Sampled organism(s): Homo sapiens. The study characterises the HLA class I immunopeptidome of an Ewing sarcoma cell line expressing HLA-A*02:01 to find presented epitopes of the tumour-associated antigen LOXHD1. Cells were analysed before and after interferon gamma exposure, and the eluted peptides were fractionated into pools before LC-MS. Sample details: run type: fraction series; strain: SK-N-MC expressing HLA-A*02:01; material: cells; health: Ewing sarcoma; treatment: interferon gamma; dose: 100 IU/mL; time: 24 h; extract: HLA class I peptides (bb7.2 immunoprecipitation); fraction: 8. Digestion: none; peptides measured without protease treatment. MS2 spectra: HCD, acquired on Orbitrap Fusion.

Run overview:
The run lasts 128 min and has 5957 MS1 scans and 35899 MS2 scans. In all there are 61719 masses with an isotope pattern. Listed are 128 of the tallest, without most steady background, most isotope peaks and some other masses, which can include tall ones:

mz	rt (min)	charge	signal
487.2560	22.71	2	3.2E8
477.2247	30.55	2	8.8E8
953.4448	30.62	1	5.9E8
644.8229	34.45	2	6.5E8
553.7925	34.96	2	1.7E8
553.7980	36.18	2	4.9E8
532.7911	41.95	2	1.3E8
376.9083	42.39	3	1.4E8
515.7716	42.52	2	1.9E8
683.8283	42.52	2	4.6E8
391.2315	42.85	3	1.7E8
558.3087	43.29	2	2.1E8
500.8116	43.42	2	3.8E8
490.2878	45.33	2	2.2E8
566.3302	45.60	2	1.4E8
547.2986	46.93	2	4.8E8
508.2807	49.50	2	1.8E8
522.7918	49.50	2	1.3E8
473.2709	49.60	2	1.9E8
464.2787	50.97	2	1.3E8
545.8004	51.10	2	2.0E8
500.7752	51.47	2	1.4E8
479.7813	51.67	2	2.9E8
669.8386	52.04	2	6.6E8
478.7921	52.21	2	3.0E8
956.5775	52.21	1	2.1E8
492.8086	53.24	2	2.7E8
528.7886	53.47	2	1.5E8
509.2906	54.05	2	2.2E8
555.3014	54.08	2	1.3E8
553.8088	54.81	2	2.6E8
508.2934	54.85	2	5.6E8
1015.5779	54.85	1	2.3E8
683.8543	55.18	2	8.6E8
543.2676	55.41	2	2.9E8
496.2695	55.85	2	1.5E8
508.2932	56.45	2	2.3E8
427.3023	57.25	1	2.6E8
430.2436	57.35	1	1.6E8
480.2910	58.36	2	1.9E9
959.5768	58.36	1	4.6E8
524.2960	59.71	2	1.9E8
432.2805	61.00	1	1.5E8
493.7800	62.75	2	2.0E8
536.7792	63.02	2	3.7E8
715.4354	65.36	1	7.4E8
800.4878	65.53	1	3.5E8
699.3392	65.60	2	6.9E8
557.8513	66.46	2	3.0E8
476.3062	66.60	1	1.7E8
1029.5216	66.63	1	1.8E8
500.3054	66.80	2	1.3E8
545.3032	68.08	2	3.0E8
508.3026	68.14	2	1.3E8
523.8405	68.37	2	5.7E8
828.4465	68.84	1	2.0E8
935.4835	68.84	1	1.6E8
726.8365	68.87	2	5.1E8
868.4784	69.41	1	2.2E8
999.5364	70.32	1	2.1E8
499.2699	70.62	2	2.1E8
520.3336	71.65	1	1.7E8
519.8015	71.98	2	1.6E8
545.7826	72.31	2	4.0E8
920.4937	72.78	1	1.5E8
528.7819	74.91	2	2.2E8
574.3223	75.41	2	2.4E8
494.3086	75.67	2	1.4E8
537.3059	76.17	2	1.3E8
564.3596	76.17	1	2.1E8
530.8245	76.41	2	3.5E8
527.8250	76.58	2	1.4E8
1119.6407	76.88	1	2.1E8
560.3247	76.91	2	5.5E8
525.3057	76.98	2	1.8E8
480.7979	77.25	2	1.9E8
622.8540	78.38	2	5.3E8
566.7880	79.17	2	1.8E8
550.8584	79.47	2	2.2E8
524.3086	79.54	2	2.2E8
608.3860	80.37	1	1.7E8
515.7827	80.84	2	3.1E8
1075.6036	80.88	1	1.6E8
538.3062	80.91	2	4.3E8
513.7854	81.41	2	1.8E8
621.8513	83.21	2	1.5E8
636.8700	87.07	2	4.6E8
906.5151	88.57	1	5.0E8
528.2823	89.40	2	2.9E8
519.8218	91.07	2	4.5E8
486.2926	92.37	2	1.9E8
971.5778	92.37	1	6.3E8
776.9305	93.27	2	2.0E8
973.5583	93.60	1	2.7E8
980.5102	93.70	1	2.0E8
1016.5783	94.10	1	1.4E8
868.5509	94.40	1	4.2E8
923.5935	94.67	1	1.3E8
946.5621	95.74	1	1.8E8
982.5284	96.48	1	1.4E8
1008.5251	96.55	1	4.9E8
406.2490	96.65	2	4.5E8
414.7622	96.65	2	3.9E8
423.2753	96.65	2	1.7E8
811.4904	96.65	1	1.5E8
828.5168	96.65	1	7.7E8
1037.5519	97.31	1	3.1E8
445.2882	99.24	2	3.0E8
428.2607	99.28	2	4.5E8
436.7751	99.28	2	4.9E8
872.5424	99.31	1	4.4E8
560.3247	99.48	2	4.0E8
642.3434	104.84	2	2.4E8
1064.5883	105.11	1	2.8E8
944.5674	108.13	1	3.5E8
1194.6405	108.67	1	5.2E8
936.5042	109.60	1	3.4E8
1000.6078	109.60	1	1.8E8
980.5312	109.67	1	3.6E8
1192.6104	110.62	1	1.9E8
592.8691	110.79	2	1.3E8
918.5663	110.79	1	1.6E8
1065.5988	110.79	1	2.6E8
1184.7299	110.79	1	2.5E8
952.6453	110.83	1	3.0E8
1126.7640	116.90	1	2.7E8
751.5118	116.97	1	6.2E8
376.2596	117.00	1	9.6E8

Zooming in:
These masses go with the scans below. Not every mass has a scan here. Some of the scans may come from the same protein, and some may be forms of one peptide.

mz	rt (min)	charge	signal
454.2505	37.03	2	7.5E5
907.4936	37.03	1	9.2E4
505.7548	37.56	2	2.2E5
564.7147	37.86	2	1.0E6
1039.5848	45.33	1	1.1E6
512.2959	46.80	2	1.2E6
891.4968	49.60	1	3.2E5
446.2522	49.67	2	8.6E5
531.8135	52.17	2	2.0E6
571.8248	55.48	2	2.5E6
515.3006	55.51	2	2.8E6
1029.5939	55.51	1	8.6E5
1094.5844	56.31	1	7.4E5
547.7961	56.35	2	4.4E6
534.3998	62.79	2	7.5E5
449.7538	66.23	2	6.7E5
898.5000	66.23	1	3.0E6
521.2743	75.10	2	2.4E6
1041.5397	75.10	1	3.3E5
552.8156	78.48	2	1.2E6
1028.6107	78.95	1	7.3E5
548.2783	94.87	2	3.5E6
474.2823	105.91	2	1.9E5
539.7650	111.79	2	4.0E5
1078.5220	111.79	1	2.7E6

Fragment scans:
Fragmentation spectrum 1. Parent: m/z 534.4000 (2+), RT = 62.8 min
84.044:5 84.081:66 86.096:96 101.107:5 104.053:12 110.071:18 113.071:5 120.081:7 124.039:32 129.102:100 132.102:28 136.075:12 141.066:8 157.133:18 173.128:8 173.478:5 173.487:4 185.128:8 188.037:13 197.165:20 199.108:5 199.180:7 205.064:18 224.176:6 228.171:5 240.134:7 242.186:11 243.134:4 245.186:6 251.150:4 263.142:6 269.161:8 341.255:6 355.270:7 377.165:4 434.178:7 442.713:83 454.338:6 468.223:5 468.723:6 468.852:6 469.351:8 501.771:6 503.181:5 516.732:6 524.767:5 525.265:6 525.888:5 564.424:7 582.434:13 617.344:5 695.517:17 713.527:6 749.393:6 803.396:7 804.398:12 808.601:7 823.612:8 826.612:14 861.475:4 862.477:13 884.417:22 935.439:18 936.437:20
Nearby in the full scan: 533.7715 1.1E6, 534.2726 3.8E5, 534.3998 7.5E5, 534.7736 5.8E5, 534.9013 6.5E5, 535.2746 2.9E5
Marked peaks: 86.096 imm L/I, 84.081 imm K-NH3, 132.102 y1, 826.612 y7, 582.434 b5, 242.186 b2, 469.351 b4, 823.612 b7, 564.424 b5-H2O, 355.270 int. LKI, 224.176 b2-H2O, 245.186 y2, 468.852 b8^2, 341.255 int. LKV, 454.338 int. LKVL, 101.107 a1, 525.888 prec-NH3^2
Assignment: KLKVLKILL [very likely, 90%]; KLKVLIKLL [long shot, 5%]
The peaks leave doubt about the order of one residue pair.
Protein: AP-4 complex accessory subunit Tepsin (TEPSIN, Q96N21)

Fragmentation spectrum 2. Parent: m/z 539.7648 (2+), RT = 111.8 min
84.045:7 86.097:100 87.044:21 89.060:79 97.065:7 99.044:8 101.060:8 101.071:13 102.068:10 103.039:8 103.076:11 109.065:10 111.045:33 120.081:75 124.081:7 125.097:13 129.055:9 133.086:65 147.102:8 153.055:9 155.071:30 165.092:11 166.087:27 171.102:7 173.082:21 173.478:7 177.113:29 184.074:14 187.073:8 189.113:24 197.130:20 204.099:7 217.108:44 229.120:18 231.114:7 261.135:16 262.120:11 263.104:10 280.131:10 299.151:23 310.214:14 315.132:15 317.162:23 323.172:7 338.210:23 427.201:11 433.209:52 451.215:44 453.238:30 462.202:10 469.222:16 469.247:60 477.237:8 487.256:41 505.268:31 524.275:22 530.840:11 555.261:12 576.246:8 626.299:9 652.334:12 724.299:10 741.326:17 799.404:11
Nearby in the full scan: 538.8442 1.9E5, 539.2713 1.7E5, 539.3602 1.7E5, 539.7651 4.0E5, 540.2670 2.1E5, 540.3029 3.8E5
Marked peaks: 86.097 imm L/I, 120.081 imm F, 453.238 b4, 166.087 y1, 338.210 b3, 524.275 b5, 197.130 a2, 741.326 y6, 315.132 int. DAQ, 310.214 a3, 101.071 imm Q, 652.334 b6, 555.261 y4, 262.120 y2-H2O, 799.404 b7, 427.201 y3, 280.131 y2, 462.202 int. DAQF, 263.104 y2-NH3, 724.299 y6-NH3, 626.299 y5, 84.045 a1
Assignment: [Gln->pyro-Glu]-QLIDAQFNF [near certain, 99%]
Protein: Poly(A) RNA polymerase GLD2 (TENT2, Q6PIY7)

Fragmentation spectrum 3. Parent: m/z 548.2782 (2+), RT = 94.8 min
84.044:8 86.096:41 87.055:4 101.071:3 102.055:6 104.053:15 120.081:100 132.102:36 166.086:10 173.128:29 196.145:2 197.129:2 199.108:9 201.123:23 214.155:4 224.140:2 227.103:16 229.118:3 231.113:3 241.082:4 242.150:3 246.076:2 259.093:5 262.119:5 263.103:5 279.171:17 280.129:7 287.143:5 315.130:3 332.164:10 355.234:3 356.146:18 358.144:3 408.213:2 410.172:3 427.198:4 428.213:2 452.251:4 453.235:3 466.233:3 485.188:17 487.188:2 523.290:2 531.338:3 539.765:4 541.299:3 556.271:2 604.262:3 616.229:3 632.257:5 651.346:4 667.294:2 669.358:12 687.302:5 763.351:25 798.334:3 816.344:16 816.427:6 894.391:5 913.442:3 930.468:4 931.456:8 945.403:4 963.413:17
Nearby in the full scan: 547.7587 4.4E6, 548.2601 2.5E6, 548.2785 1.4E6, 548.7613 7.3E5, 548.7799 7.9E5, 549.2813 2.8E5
Relative to scan 2, this peptide measures about 17.03 Da heavier. The peaks in common include scan 2's y1, y2 and y3. Shifted by that mass: that scan's b3 to 355.234, b5 to 541.299, b6 to 669.358, b7 to 816.427.
Marked peaks: 120.081 imm F, 86.096 imm L/I, 669.358 b6, 166.086 y1, 84.044 imm Q-NH3, 280.129 y2, 816.427 b7, 262.119 y2-H2O, 263.103 y2-NH3, 651.346 b6-H2O, 930.468 b8, 214.155 a2, 452.251 b4-H2O, 539.765 prec-NH3^2, 87.055 imm N, 427.198 y3, 242.150 b2, 913.442 b8-NH3, 101.071 a1, 410.172 y3-NH3, 541.299 b5, 453.235 b4-NH3, 315.130 int. DAQ, 355.234 b3, 428.213 int. IDAQ, 224.140 b2-H2O, 523.290 b5-H2O
Assignment: QLIDAQFNF [near certain, 99%]
Protein: Poly(A) RNA polymerase GLD2 (TENT2, Q6PIY7)
Further peaks fit a co-eluting peptide: SLMPEEEFL [z=2] - 132.102 y1, 201.123 b2, 279.171 y2, 332.164 b3, 408.213 y3, 687.302 b6, 763.351 y6, 816.344 b7, 894.391 y7, 963.413 b8

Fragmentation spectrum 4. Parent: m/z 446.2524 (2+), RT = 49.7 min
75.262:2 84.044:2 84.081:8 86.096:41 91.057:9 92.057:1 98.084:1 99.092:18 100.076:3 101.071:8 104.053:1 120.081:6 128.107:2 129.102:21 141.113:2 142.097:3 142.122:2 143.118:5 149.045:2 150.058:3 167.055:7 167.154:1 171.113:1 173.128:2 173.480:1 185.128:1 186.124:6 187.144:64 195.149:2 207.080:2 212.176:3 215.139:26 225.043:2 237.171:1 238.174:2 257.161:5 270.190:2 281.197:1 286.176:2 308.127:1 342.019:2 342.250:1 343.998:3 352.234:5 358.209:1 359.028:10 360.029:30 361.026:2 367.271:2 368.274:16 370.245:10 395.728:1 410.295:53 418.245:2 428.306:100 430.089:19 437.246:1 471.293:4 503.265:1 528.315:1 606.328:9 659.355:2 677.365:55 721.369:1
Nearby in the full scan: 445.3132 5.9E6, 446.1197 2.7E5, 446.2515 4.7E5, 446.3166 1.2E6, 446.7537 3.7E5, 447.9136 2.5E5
Marked peaks: 187.144 a2, 677.365 y7, 86.096 imm L/I, 215.139 b2, 370.245 int. LAGK, 606.328 y6, 84.081 imm K-NH3, 257.161 int. AGK, 471.293 b5, 150.058 y1, 286.176 b3, 207.080 y2, 659.355 y7-H2O, 308.127 y3, 437.246 prec-H2O^2, 104.053 imm M, 395.728 y8^2
Assignment: TLAGKITGM [near certain, 99%]
Protein: Polyadenylate-binding protein 1 (PABPC1, P11940) (or a close relative)

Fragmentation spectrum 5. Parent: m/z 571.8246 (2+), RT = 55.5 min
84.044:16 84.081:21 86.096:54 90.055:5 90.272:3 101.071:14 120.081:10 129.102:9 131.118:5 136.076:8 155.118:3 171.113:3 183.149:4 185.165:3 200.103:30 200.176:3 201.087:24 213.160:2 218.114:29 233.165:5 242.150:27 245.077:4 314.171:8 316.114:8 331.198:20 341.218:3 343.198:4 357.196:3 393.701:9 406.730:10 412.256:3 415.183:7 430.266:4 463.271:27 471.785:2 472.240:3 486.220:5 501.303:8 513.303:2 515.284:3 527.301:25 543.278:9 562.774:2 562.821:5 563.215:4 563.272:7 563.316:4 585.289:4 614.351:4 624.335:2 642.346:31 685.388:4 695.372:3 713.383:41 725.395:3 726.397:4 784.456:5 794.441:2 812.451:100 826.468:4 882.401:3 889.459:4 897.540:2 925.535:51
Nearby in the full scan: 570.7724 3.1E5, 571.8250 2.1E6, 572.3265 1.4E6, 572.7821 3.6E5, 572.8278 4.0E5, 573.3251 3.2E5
Marked peaks: 812.451 b8, 86.096 imm L/I, 925.535 b9, 713.383 b7, 642.346 b6, 200.103 y2-H2O, 218.114 y2, 242.150 int. LQ, 463.271 b9^2, 527.301 b10^2, 201.087 y2-NH3, 84.081 imm K-NH3, 331.198 y3, 84.044 imm E-H2O, 101.071 imm Q, 406.730 b8^2, 543.278 b5, 501.303 y5, 314.171 y3-NH3, 316.114 int. DEA, 415.183 int. VDEA, 90.055 y1, 784.456 a8, 562.821 prec-H2O^2, 685.388 a7, 430.266 y4, 614.351 a6, 343.198 b3, 245.077 int. DE, 563.316 prec-NH3^2, 412.256 y4-H2O, 171.113 int. AV, 515.284 a5, 341.218 int. VLQ, 185.165 int. VL-CO, 472.240 b4, 357.196 b7^2, 695.372 b7-H2O, 200.176 a2, 897.540 a9, 624.335 b6-H2O, 794.441 b8-H2O, 213.160 int. VL
Assignment: KVDEAVAVLQA [near certain, 99%]
Protein: Polyadenylate-binding protein 1 (PABPC1, P11940) (or a close relative)

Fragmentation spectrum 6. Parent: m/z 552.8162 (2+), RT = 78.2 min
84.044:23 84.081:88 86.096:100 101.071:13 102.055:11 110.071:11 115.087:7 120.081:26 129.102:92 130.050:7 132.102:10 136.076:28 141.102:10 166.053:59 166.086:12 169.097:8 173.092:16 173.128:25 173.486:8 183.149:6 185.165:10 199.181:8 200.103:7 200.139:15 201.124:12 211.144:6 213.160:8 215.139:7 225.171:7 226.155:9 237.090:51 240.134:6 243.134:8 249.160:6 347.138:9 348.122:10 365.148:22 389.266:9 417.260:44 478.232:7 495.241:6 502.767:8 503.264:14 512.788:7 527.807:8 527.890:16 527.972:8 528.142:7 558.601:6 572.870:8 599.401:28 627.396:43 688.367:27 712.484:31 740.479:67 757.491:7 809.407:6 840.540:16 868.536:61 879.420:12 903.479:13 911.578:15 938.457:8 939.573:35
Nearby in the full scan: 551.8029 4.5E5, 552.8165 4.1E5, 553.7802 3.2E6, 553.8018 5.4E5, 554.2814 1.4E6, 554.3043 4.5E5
Marked peaks: 86.096 imm L/I, 740.479 b6, 868.536 b7, 166.053 y1, 237.090 y2, 417.260 b3, 627.396 b5, 939.573 b8, 712.484 a6, 599.401 a5, 688.367 y6, 120.081 imm F, 84.044 imm Q-NH3, 365.148 y3, 840.540 a7, 173.092 y2-CH4SO, 911.578 a8, 101.071 imm Q, 102.055 y1-CH4SO, 348.122 y3-NH3, 347.138 y3-H2O, 389.266 a3, 478.232 y4, 200.103 int. QA, 183.149 int. PL-CO, 211.144 int. PL
Assignment: RLFPLIQAM[Oxidation] [near certain, 99%]
Protein: Polyadenylate-binding protein 1 (PABPC1, P11940) (or a close relative)

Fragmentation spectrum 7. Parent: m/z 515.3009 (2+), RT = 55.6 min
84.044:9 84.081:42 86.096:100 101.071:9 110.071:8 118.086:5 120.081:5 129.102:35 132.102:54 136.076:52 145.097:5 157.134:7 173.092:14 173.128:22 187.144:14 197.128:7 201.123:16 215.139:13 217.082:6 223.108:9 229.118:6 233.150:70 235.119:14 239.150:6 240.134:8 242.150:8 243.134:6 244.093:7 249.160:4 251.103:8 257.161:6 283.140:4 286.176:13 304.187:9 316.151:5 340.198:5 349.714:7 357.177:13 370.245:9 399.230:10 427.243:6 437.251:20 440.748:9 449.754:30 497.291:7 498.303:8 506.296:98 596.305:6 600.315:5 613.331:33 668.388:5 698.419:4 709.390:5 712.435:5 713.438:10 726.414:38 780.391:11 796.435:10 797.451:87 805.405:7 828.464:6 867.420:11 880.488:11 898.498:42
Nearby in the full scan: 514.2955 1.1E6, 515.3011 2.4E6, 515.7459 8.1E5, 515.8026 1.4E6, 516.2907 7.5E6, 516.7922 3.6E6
Marked peaks: 86.096 imm L/I, 506.296 prec-H2O^2, 797.451 b7, 233.150 y2, 132.102 y1, 898.498 b8, 84.081 imm K-NH3, 726.414 b6, 613.331 b5, 449.754 b8^2, 201.123 int. DI-CO, 173.092 int. AT, 286.176 y3-H2O, 215.139 y2-H2O, 357.177 int. LQD, 880.488 b8-H2O, 399.230 b7^2, 304.187 y3, 370.245 b3, 84.044 imm Q-NH3, 101.071 imm Q, 440.748 b8-H2O^2, 498.303 b4, 240.134 b2-NH3, 242.150 int. QL, 244.093 int. QD, 229.118 int. DI, 257.161 b2, 239.150 b2-H2O, 596.305 b5-NH3, 145.097 int. AT-CO, 709.390 b6-NH3, 698.419 a6
Assignment: KQLQDIATL [near certain, 99%]
Protein: Importin-7 (IPO7, O95373)
Further peaks fit a co-eluting peptide: YSDDIPHAL [z=2] - 251.103 b2, 340.198 y3, 437.251 y4, 780.391 y7, 867.420 y8

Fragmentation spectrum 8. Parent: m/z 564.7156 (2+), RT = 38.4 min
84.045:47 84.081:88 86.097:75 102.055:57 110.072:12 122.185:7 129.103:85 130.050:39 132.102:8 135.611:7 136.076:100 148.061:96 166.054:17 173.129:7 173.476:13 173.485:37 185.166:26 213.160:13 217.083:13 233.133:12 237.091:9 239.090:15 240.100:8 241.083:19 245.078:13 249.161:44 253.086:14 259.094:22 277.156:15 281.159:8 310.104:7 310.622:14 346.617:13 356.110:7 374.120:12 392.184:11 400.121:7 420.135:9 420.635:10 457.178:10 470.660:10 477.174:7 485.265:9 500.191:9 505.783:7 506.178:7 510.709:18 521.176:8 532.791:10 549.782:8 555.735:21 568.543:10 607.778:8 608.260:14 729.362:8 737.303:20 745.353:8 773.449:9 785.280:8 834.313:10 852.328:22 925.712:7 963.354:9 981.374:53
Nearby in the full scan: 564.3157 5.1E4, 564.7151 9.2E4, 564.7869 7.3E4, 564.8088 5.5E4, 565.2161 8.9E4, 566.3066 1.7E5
Marked peaks: 136.076 imm Y, 148.061 y1, 86.097 imm L/I, 102.055 imm E, 981.374 b8, 84.045 imm E-H2O, 249.161 a2, 130.050 y1-H2O, 852.328 b7, 259.094 y2-H2O, 737.303 b6, 277.156 b2, 608.260 b5, 217.083 int. SE, 245.078 int. ED, 374.120 y3-H2O, 392.184 b3, 834.313 b7-H2O, 521.176 y4
Assignment: YLDSEEDEE [near certain, 99%]
Protein: Interferon alpha-inducible protein 6 (IFI6, P09912)

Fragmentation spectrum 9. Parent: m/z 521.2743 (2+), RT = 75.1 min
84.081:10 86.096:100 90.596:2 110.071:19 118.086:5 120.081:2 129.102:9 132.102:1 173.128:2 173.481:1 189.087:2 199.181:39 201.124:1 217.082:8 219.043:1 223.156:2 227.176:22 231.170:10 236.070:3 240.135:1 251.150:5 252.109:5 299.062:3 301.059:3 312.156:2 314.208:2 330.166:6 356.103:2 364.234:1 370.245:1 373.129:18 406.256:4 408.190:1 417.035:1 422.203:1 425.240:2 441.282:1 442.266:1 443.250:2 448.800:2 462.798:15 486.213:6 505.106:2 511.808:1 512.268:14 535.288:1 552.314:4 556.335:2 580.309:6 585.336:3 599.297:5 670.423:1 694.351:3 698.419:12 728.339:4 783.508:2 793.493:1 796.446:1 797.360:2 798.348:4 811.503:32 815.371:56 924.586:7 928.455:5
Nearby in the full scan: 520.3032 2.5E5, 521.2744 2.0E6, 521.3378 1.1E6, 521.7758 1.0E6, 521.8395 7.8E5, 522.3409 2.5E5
Marked peaks: 86.096 imm L/I, 815.371 y7, 199.181 a2, 227.176 b2, 110.071 imm H, 373.129 y3, 512.268 prec-H2O^2, 217.082 int. SE, 486.213 y4, 330.166 int. LSE, 928.455 y8, 252.109 int. HN, 251.150 int. LH, 599.297 y5, 728.339 y6, 798.348 y7-NH3, 236.070 y2, 443.250 b4, 556.335 b5, 314.208 b3, 173.128 int. LS-CO, 797.360 y7-H2O, 189.087 int. SE-CO, 312.156 int. LSE-H2O, 356.103 y3-NH3, 223.156 int. LH-CO, 425.240 b4-H2O, 219.043 y2-NH3, 408.190 y7^2, 364.234 int. LLH, 201.124 int. LS
Assignment: LLSELLHNC [near certain, 99%]
Protein: Replication factor C subunit 3 (RFC3, P40938)

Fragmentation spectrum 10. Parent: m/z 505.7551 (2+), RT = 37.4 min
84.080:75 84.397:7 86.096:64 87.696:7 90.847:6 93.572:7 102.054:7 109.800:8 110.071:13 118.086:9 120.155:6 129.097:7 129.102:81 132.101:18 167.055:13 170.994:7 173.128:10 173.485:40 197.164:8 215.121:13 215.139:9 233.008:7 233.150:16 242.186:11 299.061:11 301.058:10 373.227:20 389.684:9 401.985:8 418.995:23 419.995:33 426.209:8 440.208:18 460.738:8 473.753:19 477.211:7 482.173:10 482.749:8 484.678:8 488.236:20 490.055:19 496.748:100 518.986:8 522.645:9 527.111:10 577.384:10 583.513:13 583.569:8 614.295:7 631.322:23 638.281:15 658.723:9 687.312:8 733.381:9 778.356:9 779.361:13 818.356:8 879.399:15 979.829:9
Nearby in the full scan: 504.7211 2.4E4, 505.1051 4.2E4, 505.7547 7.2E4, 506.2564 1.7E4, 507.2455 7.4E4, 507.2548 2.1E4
Marked peaks: 496.748 prec-H2O^2, 84.080 imm K-NH3, 86.096 imm L/I, 631.322 b6, 373.227 b3, 473.753 prec-CH4SO^2, 132.101 y1, 440.208 b8^2, 233.150 y2, 879.399 b8, 638.281 y6, 242.186 b2, 778.356 b7, 389.684 b7^2, 215.139 y2-H2O, 614.295 b6-NH3
Assignment: KIMSGNM[Oxidation]TL [near certain, 99%]
Protein: Protein LZIC (LZIC, Q8WZA0)

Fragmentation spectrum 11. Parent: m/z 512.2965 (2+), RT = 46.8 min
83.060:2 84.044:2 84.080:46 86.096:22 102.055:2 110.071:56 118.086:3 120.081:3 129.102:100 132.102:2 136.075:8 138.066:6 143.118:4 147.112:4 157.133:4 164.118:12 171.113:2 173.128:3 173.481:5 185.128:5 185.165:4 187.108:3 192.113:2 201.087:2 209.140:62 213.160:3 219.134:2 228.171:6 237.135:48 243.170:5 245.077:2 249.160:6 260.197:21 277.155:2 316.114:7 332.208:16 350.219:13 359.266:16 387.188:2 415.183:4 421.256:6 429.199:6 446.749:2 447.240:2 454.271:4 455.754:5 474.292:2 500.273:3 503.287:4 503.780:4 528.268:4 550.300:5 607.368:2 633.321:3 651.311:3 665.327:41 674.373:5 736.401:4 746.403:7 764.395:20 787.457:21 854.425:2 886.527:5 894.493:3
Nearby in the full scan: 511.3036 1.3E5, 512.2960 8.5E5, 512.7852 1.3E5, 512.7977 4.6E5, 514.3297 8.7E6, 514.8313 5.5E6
Marked peaks: 209.140 a2, 110.071 imm H, 237.135 b2, 84.080 imm K-NH3, 665.327 b6, 86.096 imm L/I, 787.457 y7, 260.197 y2, 764.395 b7, 332.208 b3-H2O, 359.266 y3, 350.219 b3, 316.114 int. AED, 228.171 int. VK, 421.256 b4, 429.199 int. IAED, 550.300 b5, 674.373 y6, 243.170 y2-NH3, 185.128 int. IA, 886.527 y8, 415.183 int. AEDV, 736.401 a7, 503.287 prec-H2O^2, 503.780 prec-NH3^2, 157.133 int. IA-CO, 185.165 int. VI-CO, 213.160 int. VI, 132.102 y1, 84.044 imm E-H2O, 102.055 imm E, 201.087 int. AE, 446.749 b8^2, 474.292 y4, 245.077 int. ED
Assignment: HVIAEDVKL [near certain, 99%]
Protein: DNA-directed RNA polymerase II subunit RPB1 (POLR2A, P24928)

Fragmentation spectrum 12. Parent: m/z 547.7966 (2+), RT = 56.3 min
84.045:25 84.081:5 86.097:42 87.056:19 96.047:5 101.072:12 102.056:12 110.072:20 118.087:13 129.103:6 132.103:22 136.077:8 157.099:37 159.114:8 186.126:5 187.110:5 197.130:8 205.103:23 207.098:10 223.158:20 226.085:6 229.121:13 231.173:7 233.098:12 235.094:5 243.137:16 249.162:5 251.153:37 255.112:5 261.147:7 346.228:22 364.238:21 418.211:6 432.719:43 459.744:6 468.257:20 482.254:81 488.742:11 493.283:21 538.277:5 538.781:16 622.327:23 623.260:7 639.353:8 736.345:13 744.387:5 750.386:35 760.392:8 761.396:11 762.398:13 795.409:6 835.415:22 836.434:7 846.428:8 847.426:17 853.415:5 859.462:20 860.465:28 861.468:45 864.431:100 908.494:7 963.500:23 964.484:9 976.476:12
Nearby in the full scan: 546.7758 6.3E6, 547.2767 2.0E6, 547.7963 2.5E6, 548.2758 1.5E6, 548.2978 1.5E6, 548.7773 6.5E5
Marked peaks: 864.431 b7, 482.254 b8^2, 432.719 b7^2, 86.097 imm L/I, 251.153 b2, 750.386 b6, 84.045 imm E-H2O, 963.500 b8, 622.327 b5, 346.228 b3-H2O, 132.103 y1, 493.283 b4, 364.238 b3, 110.072 imm H, 223.158 a2, 87.056 imm N, 243.137 int. IE, 101.072 imm Q, 102.056 imm E, 846.428 b7-H2O, 231.173 y2, 836.434 a7
Assignment: HLIEEQNVI [near certain, 99%]
Protein: E3 ubiquitin-protein ligase UBR1 (UBR1, Q8IWV7)

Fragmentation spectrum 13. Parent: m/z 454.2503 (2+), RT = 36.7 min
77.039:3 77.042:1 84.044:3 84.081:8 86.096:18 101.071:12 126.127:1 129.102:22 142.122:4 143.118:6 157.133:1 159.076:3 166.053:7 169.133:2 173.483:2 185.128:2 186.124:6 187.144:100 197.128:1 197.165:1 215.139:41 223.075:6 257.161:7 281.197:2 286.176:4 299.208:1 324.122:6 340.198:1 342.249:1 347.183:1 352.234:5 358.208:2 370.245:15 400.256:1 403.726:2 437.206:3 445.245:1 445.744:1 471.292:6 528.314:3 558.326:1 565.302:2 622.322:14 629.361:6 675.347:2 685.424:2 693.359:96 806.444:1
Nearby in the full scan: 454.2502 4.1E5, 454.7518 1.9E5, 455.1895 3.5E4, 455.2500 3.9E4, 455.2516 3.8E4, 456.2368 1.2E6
Compared with scan 4, this peptide measures about 16.00 Da heavier. The peaks in common include scan 4's b2, b3 and b5. Moved by the same mass: scan 4's y1 to 166.053, y2 to 223.075, y3 to 324.122, y6 to 622.322, y7 to 693.359.
Marked peaks: 187.144 a2, 693.359 y7, 215.139 b2, 86.096 imm L/I, 370.245 int. LAGK, 622.322 y6, 84.081 imm K-NH3, 257.161 int. AGK, 166.053 y1, 629.361 y7-CH4SO, 223.075 y2, 186.124 int. GK, 471.292 b5, 324.122 y3, 286.176 b3, 437.206 y4, 159.076 y2-CH4SO, 685.424 b7, 675.347 y7-H2O, 185.128 int. LA, 565.302 y5, 403.726 y8^2, 806.444 y8, 347.183 y7^2, 299.208 int. GKI, 558.326 y6-CH4SO, 400.256 int. GKIT, 157.133 int. LA-CO, 445.245 prec-H2O^2, 197.128 b2-H2O
Assignment: TLAGKITGM[Oxidation] [near certain, 99%]
Protein: Polyadenylate-binding protein 1 (PABPC1, P11940) (or a close relative)

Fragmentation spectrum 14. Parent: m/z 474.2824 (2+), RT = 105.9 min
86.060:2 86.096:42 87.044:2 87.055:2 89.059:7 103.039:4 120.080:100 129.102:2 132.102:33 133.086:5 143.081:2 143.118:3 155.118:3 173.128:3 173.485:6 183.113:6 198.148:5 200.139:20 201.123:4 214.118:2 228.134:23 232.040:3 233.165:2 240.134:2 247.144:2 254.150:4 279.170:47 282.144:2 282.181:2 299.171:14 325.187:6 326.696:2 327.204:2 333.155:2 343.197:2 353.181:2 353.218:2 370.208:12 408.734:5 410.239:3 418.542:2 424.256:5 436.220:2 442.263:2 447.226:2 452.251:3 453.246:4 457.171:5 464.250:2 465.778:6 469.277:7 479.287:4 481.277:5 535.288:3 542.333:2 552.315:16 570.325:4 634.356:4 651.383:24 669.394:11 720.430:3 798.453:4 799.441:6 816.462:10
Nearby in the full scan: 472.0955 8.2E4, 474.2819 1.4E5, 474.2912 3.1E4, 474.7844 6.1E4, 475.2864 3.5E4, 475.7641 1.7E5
Marked peaks: 120.080 imm F, 279.170 y2, 86.096 imm L/I, 132.102 y1, 651.383 b7-H2O, 228.134 b2, 200.139 a2, 552.315 b6-H2O, 299.171 b3, 370.208 b4, 669.394 b7, 816.462 b8, 469.277 b5, 799.441 b8-NH3, 183.113 int. VT-H2O, 798.453 b8-H2O, 570.325 b6, 201.123 int. VT, 479.287 y4, 720.430 y7, 173.128 int. VT-CO, 452.251 b5-NH3, 282.144 b3-NH3, 87.055 a1, 343.197 int. AAVT, 143.081 int. AA, 247.144 int. VF, 353.181 b4-NH3, 542.333 a6
Assignment: NLAAVTVFL [near certain, 99%]
Protein: Suppressor of tumorigenicity 7 protein-like (ST7L, Q8TDW4)

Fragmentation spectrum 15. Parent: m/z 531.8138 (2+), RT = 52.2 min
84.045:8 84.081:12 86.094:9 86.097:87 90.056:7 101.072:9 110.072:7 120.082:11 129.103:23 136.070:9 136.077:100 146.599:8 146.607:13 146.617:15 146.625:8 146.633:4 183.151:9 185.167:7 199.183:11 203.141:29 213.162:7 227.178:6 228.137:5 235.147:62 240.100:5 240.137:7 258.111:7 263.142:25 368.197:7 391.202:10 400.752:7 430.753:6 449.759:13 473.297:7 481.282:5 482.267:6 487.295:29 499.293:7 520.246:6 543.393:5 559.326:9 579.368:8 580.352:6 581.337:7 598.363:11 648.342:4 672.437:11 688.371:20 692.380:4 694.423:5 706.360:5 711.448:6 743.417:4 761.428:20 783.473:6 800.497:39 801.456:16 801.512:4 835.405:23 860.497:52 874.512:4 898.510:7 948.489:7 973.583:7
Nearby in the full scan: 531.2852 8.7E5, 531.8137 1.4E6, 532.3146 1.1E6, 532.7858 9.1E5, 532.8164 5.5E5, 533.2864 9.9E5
Marked peaks: 136.077 imm Y, 86.097 imm L/I, 235.147 a2, 860.497 b7, 800.497 y7, 487.295 b8^2, 203.141 y2, 263.142 b2, 761.428 b6, 84.081 imm K-NH3, 672.437 y6, 391.202 b3, 101.072 imm Q, 84.045 imm E-H2O, 400.752 y7^2, 499.293 int. QEKI, 90.056 y1, 185.167 int. IV-CO, 973.583 b8, 258.111 int. QE, 213.162 int. IV, 520.246 b4, 783.473 y7-NH3, 430.753 b7^2, 543.393 y5, 240.100 int. QE-H2O, 228.137 int. VQ, 648.342 b5, 743.417 b6-H2O
Assignment: YVQEKIVLA [near certain, 99%]
Protein: Translation initiation factor eIF2B subunit delta (EIF2B4, Q9UI10)

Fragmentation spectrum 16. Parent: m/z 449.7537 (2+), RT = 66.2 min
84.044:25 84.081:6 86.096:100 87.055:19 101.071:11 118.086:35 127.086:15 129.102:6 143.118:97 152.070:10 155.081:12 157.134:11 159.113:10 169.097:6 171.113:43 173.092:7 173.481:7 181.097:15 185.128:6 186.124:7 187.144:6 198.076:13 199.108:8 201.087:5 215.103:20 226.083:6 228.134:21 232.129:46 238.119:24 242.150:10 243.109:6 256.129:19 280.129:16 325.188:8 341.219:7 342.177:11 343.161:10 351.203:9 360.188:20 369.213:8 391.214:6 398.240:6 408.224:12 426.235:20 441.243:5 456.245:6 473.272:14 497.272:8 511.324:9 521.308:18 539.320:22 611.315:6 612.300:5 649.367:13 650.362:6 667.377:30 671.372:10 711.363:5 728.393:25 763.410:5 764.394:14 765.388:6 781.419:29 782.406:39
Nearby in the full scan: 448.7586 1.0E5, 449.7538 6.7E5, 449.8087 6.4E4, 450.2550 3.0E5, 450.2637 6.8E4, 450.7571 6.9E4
Marked peaks: 86.096 imm L/I, 143.118 a2, 232.129 y2, 171.113 b2, 118.086 y1, 667.377 b7, 781.419 b8, 84.044 imm Q-NH3, 728.393 y7, 238.119 int. GPT-H2O, 539.320 b6, 228.134 b3, 215.103 y2-NH3, 426.235 b5, 360.188 y3, 256.129 int. GPT, 87.055 imm N, 521.308 b6-H2O, 127.086 int. GP-CO, 181.097 int. PT-H2O, 473.272 y4, 764.394 b8-NH3, 649.367 b7-H2O, 408.224 b5-H2O, 155.081 int. GP, 101.071 imm Q, 342.177 y3-H2O, 242.150 int. LQ, 671.372 y6, 343.161 y3-NH3, 511.324 a6, 369.213 int. LGPT, 325.188 b4, 199.108 int. PT, 398.240 a5, 243.109 int. QN, 456.245 y4-NH3, 763.410 b8-H2O, 441.243 prec-NH3^2, 711.363 y7-NH3
Assignment: GLGPTLQNV [near certain, 99%]
Protein: Glucocorticoid modulatory element-binding protein 2 (GMEB2, Q9UKD1)

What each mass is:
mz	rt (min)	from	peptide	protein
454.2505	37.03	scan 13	TLAGKITGM[Oxidation]	PABPC1 (or a close relative)
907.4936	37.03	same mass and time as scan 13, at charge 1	TLAGKITGM[Oxidation]	PABPC1 (or a close relative)
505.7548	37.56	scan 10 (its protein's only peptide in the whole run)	KIMSGNM[Oxidation]TL	LZIC (rests on one peptide)
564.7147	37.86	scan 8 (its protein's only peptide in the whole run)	YLDSEEDEE	IFI6 (rests on one peptide)
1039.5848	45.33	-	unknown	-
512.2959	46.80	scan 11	HVIAEDVKL	POLR2A
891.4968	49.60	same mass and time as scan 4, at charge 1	TLAGKITGM	PABPC1 (or a close relative)
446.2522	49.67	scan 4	TLAGKITGM	PABPC1 (or a close relative)
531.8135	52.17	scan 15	YVQEKIVLA	EIF2B4
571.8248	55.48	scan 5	KVDEAVAVLQA	PABPC1 (or a close relative)
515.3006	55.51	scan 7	KQLQDIATL	IPO7
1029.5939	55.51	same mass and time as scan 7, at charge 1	KQLQDIATL	IPO7
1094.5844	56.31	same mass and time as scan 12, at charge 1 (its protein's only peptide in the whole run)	HLIEEQNVI	UBR1 (rests on one peptide)
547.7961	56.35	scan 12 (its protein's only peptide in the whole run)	HLIEEQNVI	UBR1 (rests on one peptide)
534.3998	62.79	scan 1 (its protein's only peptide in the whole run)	KLKVLKILL	TEPSIN (rests on one peptide)
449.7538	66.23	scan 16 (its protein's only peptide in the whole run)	GLGPTLQNV	GMEB2 (rests on one peptide)
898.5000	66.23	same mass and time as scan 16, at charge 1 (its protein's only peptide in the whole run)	GLGPTLQNV	GMEB2 (rests on one peptide)
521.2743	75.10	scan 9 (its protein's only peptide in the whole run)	LLSELLHNC	RFC3 (rests on one peptide)
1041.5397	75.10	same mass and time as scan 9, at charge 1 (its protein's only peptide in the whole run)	LLSELLHNC	RFC3 (rests on one peptide)
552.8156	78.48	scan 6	RLFPLIQAM[Oxidation]	PABPC1 (or a close relative)
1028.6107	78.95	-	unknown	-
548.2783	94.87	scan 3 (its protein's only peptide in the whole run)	QLIDAQFNF	TENT2 (rests on one peptide)
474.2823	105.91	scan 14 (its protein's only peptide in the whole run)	NLAAVTVFL	ST7L (rests on one peptide)
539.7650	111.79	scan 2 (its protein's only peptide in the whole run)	[Gln->pyro-Glu]-QLIDAQFNF	TENT2 (rests on one peptide)
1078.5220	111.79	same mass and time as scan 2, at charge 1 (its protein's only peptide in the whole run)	[Gln->pyro-Glu]-QLIDAQFNF	TENT2 (rests on one peptide)

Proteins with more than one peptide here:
- Scans 4, 5, 6 and 13: 3 peptides of Polyadenylate-binding protein 1 (PABPC1, P11940). These scans cover residues 565-573, 576-584 and 606-616 of its 636 residues. Each could also come from a close relative.